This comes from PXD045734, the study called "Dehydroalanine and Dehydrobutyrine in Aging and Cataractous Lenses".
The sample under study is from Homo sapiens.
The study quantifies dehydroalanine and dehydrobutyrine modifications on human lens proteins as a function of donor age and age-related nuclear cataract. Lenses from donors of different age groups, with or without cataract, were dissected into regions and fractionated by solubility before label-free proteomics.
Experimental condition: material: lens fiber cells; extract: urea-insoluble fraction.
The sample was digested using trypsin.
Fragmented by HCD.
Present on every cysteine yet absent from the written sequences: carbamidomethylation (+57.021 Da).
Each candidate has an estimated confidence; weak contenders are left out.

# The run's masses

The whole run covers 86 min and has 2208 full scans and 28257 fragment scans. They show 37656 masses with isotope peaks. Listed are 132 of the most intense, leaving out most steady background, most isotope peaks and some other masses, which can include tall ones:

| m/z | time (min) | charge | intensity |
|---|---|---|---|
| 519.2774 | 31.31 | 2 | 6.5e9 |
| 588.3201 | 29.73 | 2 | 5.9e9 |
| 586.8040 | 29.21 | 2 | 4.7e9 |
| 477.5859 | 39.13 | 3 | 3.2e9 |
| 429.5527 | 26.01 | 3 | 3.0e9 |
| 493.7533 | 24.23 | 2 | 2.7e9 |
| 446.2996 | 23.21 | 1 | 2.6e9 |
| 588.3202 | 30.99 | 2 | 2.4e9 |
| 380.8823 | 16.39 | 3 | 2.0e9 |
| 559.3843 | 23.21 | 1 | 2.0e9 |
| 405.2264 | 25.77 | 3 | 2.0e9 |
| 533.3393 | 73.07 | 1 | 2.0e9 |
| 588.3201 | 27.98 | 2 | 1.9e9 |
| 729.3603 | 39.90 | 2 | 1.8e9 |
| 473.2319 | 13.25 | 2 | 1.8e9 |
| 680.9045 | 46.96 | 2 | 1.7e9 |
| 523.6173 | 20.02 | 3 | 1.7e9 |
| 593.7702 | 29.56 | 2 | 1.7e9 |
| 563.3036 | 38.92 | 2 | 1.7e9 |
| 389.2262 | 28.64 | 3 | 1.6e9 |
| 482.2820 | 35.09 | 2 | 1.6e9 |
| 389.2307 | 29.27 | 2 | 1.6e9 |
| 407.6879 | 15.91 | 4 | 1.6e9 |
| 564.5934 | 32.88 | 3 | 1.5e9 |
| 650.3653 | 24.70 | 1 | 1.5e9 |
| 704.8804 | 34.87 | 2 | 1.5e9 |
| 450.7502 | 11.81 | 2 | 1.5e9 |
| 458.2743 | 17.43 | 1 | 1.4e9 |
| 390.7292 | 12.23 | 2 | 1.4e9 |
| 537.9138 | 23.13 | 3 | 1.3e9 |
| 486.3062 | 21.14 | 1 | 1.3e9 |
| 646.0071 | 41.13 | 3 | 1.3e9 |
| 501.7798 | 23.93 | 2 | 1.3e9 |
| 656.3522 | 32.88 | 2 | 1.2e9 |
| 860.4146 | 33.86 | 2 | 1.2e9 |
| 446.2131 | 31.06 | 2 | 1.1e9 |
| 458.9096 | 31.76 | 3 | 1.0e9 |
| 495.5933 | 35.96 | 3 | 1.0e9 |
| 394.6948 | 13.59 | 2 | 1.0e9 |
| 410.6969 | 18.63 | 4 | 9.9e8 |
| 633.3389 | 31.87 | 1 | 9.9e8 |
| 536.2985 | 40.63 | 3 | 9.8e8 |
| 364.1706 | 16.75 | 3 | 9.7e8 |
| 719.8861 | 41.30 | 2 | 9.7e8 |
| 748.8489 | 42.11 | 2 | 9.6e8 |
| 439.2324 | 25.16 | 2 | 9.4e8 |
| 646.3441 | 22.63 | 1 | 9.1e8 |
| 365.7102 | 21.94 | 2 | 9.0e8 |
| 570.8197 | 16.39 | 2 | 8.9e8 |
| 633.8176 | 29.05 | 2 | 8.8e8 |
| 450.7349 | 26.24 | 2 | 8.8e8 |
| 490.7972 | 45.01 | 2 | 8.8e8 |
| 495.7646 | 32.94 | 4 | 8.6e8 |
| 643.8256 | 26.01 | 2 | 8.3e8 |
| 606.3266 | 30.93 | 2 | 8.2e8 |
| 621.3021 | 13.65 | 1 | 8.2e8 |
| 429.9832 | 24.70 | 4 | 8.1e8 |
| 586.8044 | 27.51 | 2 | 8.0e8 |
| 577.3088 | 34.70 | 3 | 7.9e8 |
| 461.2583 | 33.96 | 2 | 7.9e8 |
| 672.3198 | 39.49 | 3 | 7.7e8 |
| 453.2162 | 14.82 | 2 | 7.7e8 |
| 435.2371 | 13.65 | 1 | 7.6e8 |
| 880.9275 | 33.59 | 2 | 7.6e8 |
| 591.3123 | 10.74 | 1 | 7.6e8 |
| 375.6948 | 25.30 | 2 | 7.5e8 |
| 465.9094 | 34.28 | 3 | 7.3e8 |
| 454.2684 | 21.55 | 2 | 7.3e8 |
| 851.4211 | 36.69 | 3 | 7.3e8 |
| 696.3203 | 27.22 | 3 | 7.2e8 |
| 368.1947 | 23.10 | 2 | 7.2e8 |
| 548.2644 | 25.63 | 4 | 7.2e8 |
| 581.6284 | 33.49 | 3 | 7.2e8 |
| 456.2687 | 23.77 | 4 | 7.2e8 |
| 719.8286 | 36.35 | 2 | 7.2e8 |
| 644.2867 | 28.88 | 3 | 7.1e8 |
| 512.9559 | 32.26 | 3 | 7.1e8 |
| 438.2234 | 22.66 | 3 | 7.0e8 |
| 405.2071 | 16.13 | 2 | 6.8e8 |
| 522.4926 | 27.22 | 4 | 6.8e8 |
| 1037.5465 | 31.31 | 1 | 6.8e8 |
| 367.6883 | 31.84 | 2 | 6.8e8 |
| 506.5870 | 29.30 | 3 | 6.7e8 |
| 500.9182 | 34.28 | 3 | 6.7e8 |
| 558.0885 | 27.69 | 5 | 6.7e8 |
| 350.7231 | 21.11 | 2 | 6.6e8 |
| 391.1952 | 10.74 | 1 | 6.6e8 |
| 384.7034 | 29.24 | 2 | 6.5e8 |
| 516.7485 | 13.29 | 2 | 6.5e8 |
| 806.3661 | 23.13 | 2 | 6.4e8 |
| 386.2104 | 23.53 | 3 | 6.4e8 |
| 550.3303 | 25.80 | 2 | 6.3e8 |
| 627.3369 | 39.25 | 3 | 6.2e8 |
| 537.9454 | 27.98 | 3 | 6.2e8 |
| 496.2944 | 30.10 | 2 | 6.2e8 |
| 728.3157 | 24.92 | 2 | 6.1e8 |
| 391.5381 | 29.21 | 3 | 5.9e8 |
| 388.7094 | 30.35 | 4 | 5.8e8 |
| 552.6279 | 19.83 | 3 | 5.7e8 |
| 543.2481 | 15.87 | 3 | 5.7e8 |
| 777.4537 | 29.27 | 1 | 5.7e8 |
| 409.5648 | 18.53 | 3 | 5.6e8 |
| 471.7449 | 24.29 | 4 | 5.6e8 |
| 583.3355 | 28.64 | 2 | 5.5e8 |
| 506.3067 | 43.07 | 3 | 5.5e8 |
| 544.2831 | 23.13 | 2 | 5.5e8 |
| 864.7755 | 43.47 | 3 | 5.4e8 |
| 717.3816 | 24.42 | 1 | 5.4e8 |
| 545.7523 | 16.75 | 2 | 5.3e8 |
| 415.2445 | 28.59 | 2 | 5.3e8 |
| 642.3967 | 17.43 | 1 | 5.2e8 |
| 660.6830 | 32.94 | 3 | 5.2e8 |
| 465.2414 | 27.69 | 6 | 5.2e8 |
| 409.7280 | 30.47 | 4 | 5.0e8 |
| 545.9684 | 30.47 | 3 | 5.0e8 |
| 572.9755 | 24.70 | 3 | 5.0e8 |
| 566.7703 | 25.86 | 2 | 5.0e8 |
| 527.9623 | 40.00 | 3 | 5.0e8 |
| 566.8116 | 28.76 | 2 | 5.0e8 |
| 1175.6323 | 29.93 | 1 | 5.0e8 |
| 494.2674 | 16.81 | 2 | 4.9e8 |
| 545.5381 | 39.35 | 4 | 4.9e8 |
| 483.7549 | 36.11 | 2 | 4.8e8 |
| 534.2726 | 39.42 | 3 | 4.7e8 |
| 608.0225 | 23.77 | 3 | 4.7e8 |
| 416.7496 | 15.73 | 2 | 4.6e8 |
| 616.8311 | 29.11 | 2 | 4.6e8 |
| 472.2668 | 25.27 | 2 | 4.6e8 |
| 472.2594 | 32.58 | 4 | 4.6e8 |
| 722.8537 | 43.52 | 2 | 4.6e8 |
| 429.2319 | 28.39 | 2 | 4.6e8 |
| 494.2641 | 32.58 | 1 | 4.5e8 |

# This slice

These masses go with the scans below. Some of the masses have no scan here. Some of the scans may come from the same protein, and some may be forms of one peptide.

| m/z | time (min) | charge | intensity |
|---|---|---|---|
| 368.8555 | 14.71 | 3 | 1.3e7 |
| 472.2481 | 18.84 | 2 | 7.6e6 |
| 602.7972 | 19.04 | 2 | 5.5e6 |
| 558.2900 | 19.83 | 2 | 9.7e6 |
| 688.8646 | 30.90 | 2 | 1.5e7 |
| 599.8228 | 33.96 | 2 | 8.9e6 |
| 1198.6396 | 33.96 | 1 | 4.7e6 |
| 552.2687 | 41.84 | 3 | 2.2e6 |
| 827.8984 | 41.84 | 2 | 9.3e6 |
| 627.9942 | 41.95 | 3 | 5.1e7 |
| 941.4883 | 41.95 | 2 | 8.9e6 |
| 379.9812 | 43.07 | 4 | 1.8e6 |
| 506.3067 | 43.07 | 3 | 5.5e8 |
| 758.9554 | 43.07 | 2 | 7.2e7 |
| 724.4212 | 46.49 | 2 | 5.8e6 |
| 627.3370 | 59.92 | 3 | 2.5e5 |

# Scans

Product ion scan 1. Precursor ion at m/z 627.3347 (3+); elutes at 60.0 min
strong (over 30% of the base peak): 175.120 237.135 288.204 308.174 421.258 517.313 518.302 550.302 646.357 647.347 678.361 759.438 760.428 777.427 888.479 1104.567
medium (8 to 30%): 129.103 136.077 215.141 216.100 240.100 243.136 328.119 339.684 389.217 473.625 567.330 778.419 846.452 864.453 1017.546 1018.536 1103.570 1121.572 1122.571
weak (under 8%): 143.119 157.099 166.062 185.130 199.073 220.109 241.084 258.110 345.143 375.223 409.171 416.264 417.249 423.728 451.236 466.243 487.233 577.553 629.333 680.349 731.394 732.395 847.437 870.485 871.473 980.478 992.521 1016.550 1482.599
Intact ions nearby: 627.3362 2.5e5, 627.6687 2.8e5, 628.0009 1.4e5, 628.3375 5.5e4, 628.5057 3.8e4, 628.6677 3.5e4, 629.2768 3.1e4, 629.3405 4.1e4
Marked peaks: 175.12 = y1 | 185.13 = int(AL) | 215.14 = int(LE-CO) | 216.10 = int(SQ) | 237.14 = b2 | 240.10 = int(EQ-H2O) | 243.14 = int(LE) | 258.11 = int(EQ) | 288.20 = y2 | 308.17 = b3 | 339.68 = b6²⁺ | 345.14 = int(SQE) | 389.22 = b7²⁺ | 416.26 = y3 | 421.26 = b4 | 423.73 = b8-H2O²⁺ | 517.31 = y4 | 550.30 = b5 | 629.33 = y5-NH3 | 646.36 = y5 | 678.36 = b6 | 759.44 = y6 | 777.43 = b7 | 846.45 = b8-H2O | 847.44 = b8-NH3 | 864.45 = b8 | 888.48 = y7 | 992.52 = b9 | 1016.55 = y8 | 1103.57 = y9 | 1121.57 = b10
Leading candidate: VHALEQVSQELETQLR [0.99]

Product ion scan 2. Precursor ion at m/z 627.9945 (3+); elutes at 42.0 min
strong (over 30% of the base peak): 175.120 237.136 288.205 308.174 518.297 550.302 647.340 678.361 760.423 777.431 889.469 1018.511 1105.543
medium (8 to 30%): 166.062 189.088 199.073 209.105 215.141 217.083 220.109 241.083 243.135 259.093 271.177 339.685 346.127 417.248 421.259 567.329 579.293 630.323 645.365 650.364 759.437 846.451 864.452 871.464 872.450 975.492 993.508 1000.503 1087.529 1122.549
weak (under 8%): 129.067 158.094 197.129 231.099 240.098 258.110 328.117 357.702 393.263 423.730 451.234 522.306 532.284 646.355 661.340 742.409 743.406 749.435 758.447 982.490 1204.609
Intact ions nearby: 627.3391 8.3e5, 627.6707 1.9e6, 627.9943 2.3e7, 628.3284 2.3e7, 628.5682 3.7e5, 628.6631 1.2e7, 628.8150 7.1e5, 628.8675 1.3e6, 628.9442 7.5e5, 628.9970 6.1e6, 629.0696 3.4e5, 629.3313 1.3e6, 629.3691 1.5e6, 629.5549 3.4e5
Relative to scan 1, the neutral mass is about 1.98 Da heavier. Recurring here: that scan's b3, b4, b5, b6, b6²⁺, b7, y1 and y2. Shifted by that mass: scan 1's y8 to 1018.51, y9 to 1105.54.
Marked peaks: 158.09 = y1-NH3 | 175.12 = y1 | 189.09 = int(SQ(deam)-CO) | 199.07 = int(SQ(deam)-H2O) | 209.11 = int(HA) | 215.14 = int(LE-CO) | 217.08 = int(SQ(deam)) | 231.10 = int(ET) | 237.14 = b2 | 240.10 = int(EQ-H2O) | 241.08 = int(Q(deam)E-H2O) | 243.14 = int(LE) | 258.11 = int(EQ) | 259.09 = int(Q(deam)E) | 271.18 = y2-NH3 | 288.21 = y2 | 308.17 = b3 | 328.12 = int(SQ(deam)E-H2O) | 339.69 = b6²⁺ | 346.13 = int(SQ(deam)E) | 393.26 = a4 | 417.25 = y3 | 421.26 = b4 | 423.73 = b8-H2O²⁺ | 451.23 = int(HALE) | 518.30 = y4 | 522.31 = a5 | 550.30 = b5 | 647.34 = y5 | 650.36 = a6 | 661.34 = b6-NH3 | 678.36 = b6 | 742.41 = y6-H2O | 749.44 = a7 | 760.42 = y6 | 777.43 = b7 | 846.45 = b8-H2O | 871.46 = y7-H2O | 872.45 = y7-NH3 | 889.47 = y7 | 975.49 = b9-H2O | 993.51 = b9 | 1000.50 = y8-H2O | 1018.51 = y8 | 1087.53 = y9-H2O | 1105.54 = y9 | 1122.55 = b10 | 1204.61 = y10
Leading candidate: VHALEQVSQ(deam)ELETQ(deam)LR [0.99]

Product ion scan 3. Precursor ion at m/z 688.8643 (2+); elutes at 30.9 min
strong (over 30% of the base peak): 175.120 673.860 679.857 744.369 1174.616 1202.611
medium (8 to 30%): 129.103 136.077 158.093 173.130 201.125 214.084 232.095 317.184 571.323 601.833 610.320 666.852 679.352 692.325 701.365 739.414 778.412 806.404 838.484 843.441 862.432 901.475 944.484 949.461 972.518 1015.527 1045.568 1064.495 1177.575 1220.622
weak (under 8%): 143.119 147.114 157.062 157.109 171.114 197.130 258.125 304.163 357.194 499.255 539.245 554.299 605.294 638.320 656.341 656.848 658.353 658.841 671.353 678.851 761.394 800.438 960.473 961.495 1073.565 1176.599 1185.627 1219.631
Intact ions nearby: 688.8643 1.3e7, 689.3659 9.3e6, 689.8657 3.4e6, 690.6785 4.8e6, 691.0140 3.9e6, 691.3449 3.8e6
Marked peaks: none made
Leading candidate: not identified

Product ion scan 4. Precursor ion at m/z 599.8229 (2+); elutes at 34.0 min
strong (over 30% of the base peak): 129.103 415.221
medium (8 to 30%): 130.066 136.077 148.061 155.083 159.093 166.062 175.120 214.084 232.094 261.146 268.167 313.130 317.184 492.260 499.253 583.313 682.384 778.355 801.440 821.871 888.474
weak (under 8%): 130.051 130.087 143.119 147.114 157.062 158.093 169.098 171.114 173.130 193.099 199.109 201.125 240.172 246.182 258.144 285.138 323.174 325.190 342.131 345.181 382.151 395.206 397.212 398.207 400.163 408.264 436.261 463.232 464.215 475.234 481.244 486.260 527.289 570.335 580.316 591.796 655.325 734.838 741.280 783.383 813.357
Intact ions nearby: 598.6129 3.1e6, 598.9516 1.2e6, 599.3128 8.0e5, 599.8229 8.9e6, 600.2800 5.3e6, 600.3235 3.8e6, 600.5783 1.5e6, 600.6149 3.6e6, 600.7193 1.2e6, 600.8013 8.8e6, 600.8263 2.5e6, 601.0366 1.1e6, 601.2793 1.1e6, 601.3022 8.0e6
Marked peaks: 130.05 = y1-H2O | 148.06 = y1 | 157.06 = b2-H2O | 214.08 = b3-H2O | 232.09 = b3 | 261.15 = y2 | 268.17 = int(VPA) | 317.18 = a4 | 323.17 = int(PAPG) | 345.18 = b4 | 397.21 = y4-H2O | 398.21 = b5-H2O | 415.22 = y4 | 436.26 = int(PAPGL) | 486.26 = y5 | 499.25 = b6-H2O | 583.31 = y6 | 682.38 = y7
Leading candidate: SSGLATVPAPGLE [0.99]

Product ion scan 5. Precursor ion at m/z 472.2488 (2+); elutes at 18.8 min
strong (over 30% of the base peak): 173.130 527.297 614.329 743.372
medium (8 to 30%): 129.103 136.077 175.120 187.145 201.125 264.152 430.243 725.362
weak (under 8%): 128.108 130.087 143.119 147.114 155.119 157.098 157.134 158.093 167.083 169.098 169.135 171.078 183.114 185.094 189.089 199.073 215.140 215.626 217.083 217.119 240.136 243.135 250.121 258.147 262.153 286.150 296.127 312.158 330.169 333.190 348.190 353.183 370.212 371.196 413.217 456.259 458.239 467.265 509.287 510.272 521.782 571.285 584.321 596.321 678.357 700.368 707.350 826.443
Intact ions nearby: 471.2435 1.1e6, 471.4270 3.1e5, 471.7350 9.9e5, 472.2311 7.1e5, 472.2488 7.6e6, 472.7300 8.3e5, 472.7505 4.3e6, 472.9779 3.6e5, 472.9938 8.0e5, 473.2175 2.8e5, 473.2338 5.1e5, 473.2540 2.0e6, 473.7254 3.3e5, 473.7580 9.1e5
Marked peaks: 157.10 = int(SP-CO) | 158.09 = y1-NH3 | 167.08 = int(SP-H2O) | 169.10 = int(PA) | 173.13 = a2 | 175.12 = y1 | 183.11 = b2-H2O | 185.09 = int(SP) | 189.09 = int(ES-CO) | 199.07 = int(ES-H2O) | 201.13 = b2 | 215.14 = int(LE-CO) | 215.63 = y4²⁺ | 217.08 = int(ES) | 243.14 = int(LE) | 262.15 = y2 | 264.15 = y5²⁺ | 312.16 = b3-H2O | 330.17 = b3 | 333.19 = y3 | 353.18 = int(SPPA) | 413.22 = y4-NH3 | 430.24 = y4 | 509.29 = y5-H2O | 510.27 = y5-NH3 | 527.30 = y5 | 596.32 = y6-H2O | 614.33 = y6 | 725.36 = y7-H2O | 743.37 = y7
Leading candidate: SLESPPASR [0.99]

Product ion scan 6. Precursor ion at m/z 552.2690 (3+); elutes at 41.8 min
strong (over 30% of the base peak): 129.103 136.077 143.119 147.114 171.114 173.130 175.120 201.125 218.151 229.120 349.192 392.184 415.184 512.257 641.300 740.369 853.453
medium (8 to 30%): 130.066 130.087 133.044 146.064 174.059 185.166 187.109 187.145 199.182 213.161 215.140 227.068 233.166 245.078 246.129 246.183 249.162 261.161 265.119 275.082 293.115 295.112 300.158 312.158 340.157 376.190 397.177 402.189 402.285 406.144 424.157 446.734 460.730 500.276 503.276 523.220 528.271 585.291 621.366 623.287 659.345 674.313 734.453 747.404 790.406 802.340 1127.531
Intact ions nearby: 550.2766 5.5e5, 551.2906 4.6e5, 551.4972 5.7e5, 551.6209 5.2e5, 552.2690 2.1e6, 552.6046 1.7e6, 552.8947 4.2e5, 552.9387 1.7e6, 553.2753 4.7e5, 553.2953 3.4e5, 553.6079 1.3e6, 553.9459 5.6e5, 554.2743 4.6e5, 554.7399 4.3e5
Marked peaks: 129.10 = y1-H2O | 130.09 = y1-NH3 | 133.04 = C(cam) immonium | 136.08 = Y immonium | 143.12 = a2 | 147.11 = y1 | 171.11 = b2 | 185.17 = int(LV-CO) | 201.13 = y2-NH3 | 213.16 = int(LV) | 218.15 = y2 | 227.07 = int(ED-H2O) | 229.12 = int(VE) | 245.08 = int(ED) | 265.12 = int(EY-CO) | 275.08 = int(GGC) | 293.12 = int(EY) | 295.11 = int(YM) | 300.16 = b3 | 349.19 = y3 | 392.18 = int(VEY) | 397.18 = b4-H2O | 406.14 = int(EYM-H2O) | 415.18 = b4 | 424.16 = int(EYM) | 500.28 = a5 | 512.26 = y4 | 528.27 = b5 | 585.29 = b6 | 623.29 = y5-H2O | 641.30 = y5 | 740.37 = y6 | 802.34 = b8 | 853.45 = y7 | 1127.53 = y10
Leading candidate: AVEDLGGCLVEYMAK [0.99]

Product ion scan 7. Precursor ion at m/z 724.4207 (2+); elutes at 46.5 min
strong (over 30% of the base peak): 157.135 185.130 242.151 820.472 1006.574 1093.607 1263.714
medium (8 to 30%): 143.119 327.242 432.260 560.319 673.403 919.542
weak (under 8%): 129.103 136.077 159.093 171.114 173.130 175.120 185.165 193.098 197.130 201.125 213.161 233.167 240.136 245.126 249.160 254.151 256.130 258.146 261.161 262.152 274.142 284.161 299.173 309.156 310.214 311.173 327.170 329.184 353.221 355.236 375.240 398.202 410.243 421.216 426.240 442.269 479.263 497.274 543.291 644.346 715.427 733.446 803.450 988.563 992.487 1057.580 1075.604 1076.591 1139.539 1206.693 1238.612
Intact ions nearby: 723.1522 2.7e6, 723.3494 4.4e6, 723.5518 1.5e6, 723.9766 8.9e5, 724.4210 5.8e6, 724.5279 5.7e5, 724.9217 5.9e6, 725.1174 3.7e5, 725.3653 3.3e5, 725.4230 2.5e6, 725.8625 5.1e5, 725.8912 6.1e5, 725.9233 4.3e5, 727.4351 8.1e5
Marked peaks: 143.12 = int(LG-CO) | 157.14 = a2 | 171.11 = int(LG) | 173.13 = int(IS-CO) | 185.13 = b2 | 201.13 = int(IS) | 233.17 = int(FL-CO) | 240.14 = int(GIS-H2O) | 242.15 = b3 | 245.13 = y2-NH3 | 256.13 = int(SSV-H2O) | 258.15 = int(GIS) | 261.16 = int(FL) | 262.15 = y2 | 274.14 = int(SSV) | 299.17 = int(LQG) | 327.24 = a4 | 355.24 = b4 | 375.24 = y3 | 432.26 = y4 | 442.27 = b5 | 543.29 = y5-NH3 | 560.32 = y5 | 673.40 = y6 | 803.45 = y7-NH3 | 820.47 = y7 | 919.54 = y8 | 988.56 = y9-H2O | 1006.57 = y9 | 1075.60 = y10-H2O | 1093.61 = y10 | 1206.69 = y11 | 1263.71 = y12
Leading candidate: ALGISSVFLQGLRS [0.99]

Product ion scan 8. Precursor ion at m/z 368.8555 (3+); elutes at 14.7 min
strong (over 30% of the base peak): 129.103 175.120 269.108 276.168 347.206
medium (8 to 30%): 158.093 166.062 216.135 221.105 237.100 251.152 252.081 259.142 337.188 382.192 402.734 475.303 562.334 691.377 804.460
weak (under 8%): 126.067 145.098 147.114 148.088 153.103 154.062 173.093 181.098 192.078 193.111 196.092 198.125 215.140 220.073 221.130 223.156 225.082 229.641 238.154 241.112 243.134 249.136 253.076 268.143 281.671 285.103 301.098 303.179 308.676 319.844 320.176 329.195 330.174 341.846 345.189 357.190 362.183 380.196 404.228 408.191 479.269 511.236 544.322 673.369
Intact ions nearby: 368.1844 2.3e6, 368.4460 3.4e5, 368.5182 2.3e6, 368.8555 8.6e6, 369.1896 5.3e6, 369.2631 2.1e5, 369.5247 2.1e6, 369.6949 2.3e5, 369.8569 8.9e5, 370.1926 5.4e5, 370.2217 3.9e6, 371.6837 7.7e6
Marked peaks: 145.10 = int(AT-CO) | 158.09 = y1-NH3 | 173.09 = int(AT) | 175.12 = y1 | 198.13 = int(SK-H2O) | 215.14 = int(LE-CO) | 216.14 = int(SK) | 229.64 = y4-NH3²⁺ | 237.10 = b2-CH4SO | 238.15 = y4²⁺ | 243.13 = int(LE) | 259.14 = y2-NH3 | 276.17 = y2 | 281.67 = y5²⁺ | 301.10 = b2 | 319.84 = y8³⁺ | 320.18 = y8³⁺+i | 329.20 = y3-H2O | 337.19 = y6-H2O²⁺ | 347.21 = y3 | 402.73 = y7²⁺ | 475.30 = y4 | 544.32 = y5-H2O | 562.33 = y5 | 673.37 = y6-H2O | 691.38 = y6 | 804.46 = y7
Leading candidate: M(ox)H(ox)LESKATR [0.90]

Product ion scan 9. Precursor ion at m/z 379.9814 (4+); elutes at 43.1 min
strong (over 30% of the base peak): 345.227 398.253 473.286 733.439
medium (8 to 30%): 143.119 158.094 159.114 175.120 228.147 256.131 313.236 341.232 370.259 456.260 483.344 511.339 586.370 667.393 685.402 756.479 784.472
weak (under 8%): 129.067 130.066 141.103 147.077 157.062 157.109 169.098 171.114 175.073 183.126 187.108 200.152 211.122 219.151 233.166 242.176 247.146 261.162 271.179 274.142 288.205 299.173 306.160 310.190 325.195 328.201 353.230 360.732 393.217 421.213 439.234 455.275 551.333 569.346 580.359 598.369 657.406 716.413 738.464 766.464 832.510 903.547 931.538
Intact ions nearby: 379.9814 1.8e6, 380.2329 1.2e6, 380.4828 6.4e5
Marked peaks: 143.12 = int(LG-CO) | 147.08 = int(SS-CO) | 157.06 = int(SS-H2O) | 157.11 = y1-H2O | 158.09 = y1-NH3 | 159.11 = int(SV-CO) | 169.10 = int(SV-H2O) | 171.11 = int(LG) | 175.07 = int(SS) | 175.12 = y1 | 187.11 = int(SV) | 200.15 = a2 | 211.12 = b2-NH3 | 219.15 = int(VF-CO) | 228.15 = b2 | 233.17 = int(FL-CO) | 247.15 = int(VF) | 256.13 = int(SSV-H2O) | 261.16 = int(FL) | 271.18 = y2-NH3 | 274.14 = int(SSV) | 288.21 = y2 | 299.17 = int(LQG) | 313.24 = a3 | 328.20 = y3-NH3 | 341.23 = b3 | 345.23 = y3 | 370.26 = a4 | 398.25 = b4 | 421.21 = int(SSVF) | 455.28 = y4-H2O | 456.26 = y4-NH3 | 473.29 = y4 | 483.34 = a5 | 511.34 = b5 | 551.33 = y10-H2O²⁺ | 569.35 = y5-NH3 | 580.36 = b6-H2O | 586.37 = y5 | 598.37 = b6 | 657.41 = a7 | 667.39 = b7-H2O | 685.40 = b7 | 716.41 = y6-NH3 | 733.44 = y6 | 756.48 = a8 | 766.46 = b8-H2O | 784.47 = b8 | 832.51 = y7 | 903.55 = a9 | 931.54 = b9
Leading candidate: RALGISSVFLQGLR [0.99]

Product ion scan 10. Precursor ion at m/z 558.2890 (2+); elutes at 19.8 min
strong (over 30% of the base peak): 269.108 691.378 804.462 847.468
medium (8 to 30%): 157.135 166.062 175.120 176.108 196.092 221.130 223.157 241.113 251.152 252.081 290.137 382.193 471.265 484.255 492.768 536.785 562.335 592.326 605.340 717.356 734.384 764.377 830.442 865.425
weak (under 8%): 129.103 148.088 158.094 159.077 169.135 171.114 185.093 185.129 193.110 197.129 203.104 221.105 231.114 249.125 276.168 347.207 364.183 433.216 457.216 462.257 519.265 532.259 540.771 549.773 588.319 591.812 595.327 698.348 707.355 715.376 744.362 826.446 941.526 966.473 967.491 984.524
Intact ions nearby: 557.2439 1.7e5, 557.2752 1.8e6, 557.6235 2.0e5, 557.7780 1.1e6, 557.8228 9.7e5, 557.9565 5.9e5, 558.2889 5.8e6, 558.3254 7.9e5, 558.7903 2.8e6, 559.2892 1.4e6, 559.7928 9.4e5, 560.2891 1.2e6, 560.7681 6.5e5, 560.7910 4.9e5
Relative to scan 8, the neutral mass is about 11.02 Da heavier. Recurring here: scan 8's y1, y2 and y3.
Marked peaks: 158.09 = y1-NH3 | 175.12 = y1 | 223.16 = int(HL-CO) | 241.11 = a2 | 251.15 = int(HL) | 269.11 = b2 | 276.17 = y2 | 347.21 = y3 | 364.18 = b3-H2O | 382.19 = b3 | 484.26 = y8-NH3²⁺ | 492.77 = y8²⁺ | 549.77 = p-NH3²⁺ | 588.32 = y5-NH3 | 605.34 = y5 | 717.36 = y6-NH3 | 734.38 = y6 | 830.44 = y7-NH3 | 847.47 = y7 | 984.52 = y8
Leading candidate: MHLESK(carb)ATR [0.90]

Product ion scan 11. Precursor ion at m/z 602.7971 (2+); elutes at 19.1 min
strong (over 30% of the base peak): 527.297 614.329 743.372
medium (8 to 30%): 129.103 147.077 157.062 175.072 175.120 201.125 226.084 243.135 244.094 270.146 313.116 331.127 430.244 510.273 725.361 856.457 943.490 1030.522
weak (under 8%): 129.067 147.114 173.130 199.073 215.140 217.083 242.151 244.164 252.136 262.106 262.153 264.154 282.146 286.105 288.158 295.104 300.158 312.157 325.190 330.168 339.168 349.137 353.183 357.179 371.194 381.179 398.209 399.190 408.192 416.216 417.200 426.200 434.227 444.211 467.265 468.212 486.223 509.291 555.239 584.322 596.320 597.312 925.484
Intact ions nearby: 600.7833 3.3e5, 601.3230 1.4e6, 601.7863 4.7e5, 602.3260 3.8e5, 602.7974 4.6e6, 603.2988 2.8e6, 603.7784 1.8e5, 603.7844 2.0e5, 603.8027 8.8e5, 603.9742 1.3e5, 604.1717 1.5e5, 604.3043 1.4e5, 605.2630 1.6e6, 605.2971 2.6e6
Against scan 5, the neutral mass is about 261.10 Da heavier. Recurring here: scan 5's y1, y2, y4, y5, y6 and y7.
Marked peaks: 147.08 = a2 | 157.06 = b2-H2O | 173.13 = int(SL-CO) | 175.07 = b2 | 175.12 = y1 | 199.07 = int(ES-H2O) | 201.13 = int(SL) | 215.14 = int(LE-CO) | 217.08 = int(ES) | 243.14 = int(LE) | 244.09 = b3-H2O | 262.11 = b3 | 262.15 = y2 | 270.15 = int(SSL-H2O) | 282.15 = int(SPP) | 288.16 = int(SSL) | 312.16 = int(SLE-H2O) | 330.17 = int(SLE) | 331.13 = b4-H2O | 349.14 = b4 | 353.18 = int(SPPA) | 417.20 = int(SSLE) | 430.24 = y4 | 444.21 = b5-H2O | 509.29 = y5-H2O | 510.27 = y5-NH3 | 527.30 = y5 | 596.32 = y6-H2O | 614.33 = y6 | 725.36 = y7-H2O | 743.37 = y7 | 856.46 = y8 | 925.48 = y9-H2O | 943.49 = y9 | 1030.52 = y10
Leading candidate: SSSSLESPPASR [0.99]

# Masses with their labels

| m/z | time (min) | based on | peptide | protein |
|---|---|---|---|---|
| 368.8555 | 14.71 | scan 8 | M(ox)H(ox)LESKATR | BFSP2 |
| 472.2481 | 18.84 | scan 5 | SLESPPASR | BFSP2 |
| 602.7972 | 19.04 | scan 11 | SSSSLESPPASR | BFSP2 |
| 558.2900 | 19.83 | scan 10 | MHLESK(carb)ATR | BFSP2 |
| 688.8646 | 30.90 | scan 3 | unassigned | - |
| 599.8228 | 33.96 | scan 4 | SSGLATVPAPGLE | BFSP2 |
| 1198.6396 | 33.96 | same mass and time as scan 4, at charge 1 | SSGLATVPAPGLE | BFSP2 |
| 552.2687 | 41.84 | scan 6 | AVEDLGGCLVEYMAK | BFSP2 |
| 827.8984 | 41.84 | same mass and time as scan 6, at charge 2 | AVEDLGGCLVEYMAK | BFSP2 |
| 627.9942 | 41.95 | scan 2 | VHALEQVSQ(deam)ELETQ(deam)LR | BFSP2 |
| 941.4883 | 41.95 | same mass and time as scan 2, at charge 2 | VHALEQVSQ(deam)ELETQ(deam)LR | BFSP2 |
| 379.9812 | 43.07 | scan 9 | RALGISSVFLQGLR | BFSP2 |
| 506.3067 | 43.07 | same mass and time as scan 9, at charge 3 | RALGISSVFLQGLR | BFSP2 |
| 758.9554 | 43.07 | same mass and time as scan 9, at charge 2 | RALGISSVFLQGLR | BFSP2 |
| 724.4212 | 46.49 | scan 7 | ALGISSVFLQGLRS | BFSP2 |
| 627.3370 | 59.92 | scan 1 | VHALEQVSQELETQLR | BFSP2 |

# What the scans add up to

- Scans 1, 2, 4, 5, 6, 7, 8, 9, 10 and 11: 8 peptides of Phakinin (BFSP2, Q13515). These scans cover residues 32-43, 76-102 and 107-146 of its 415 residues.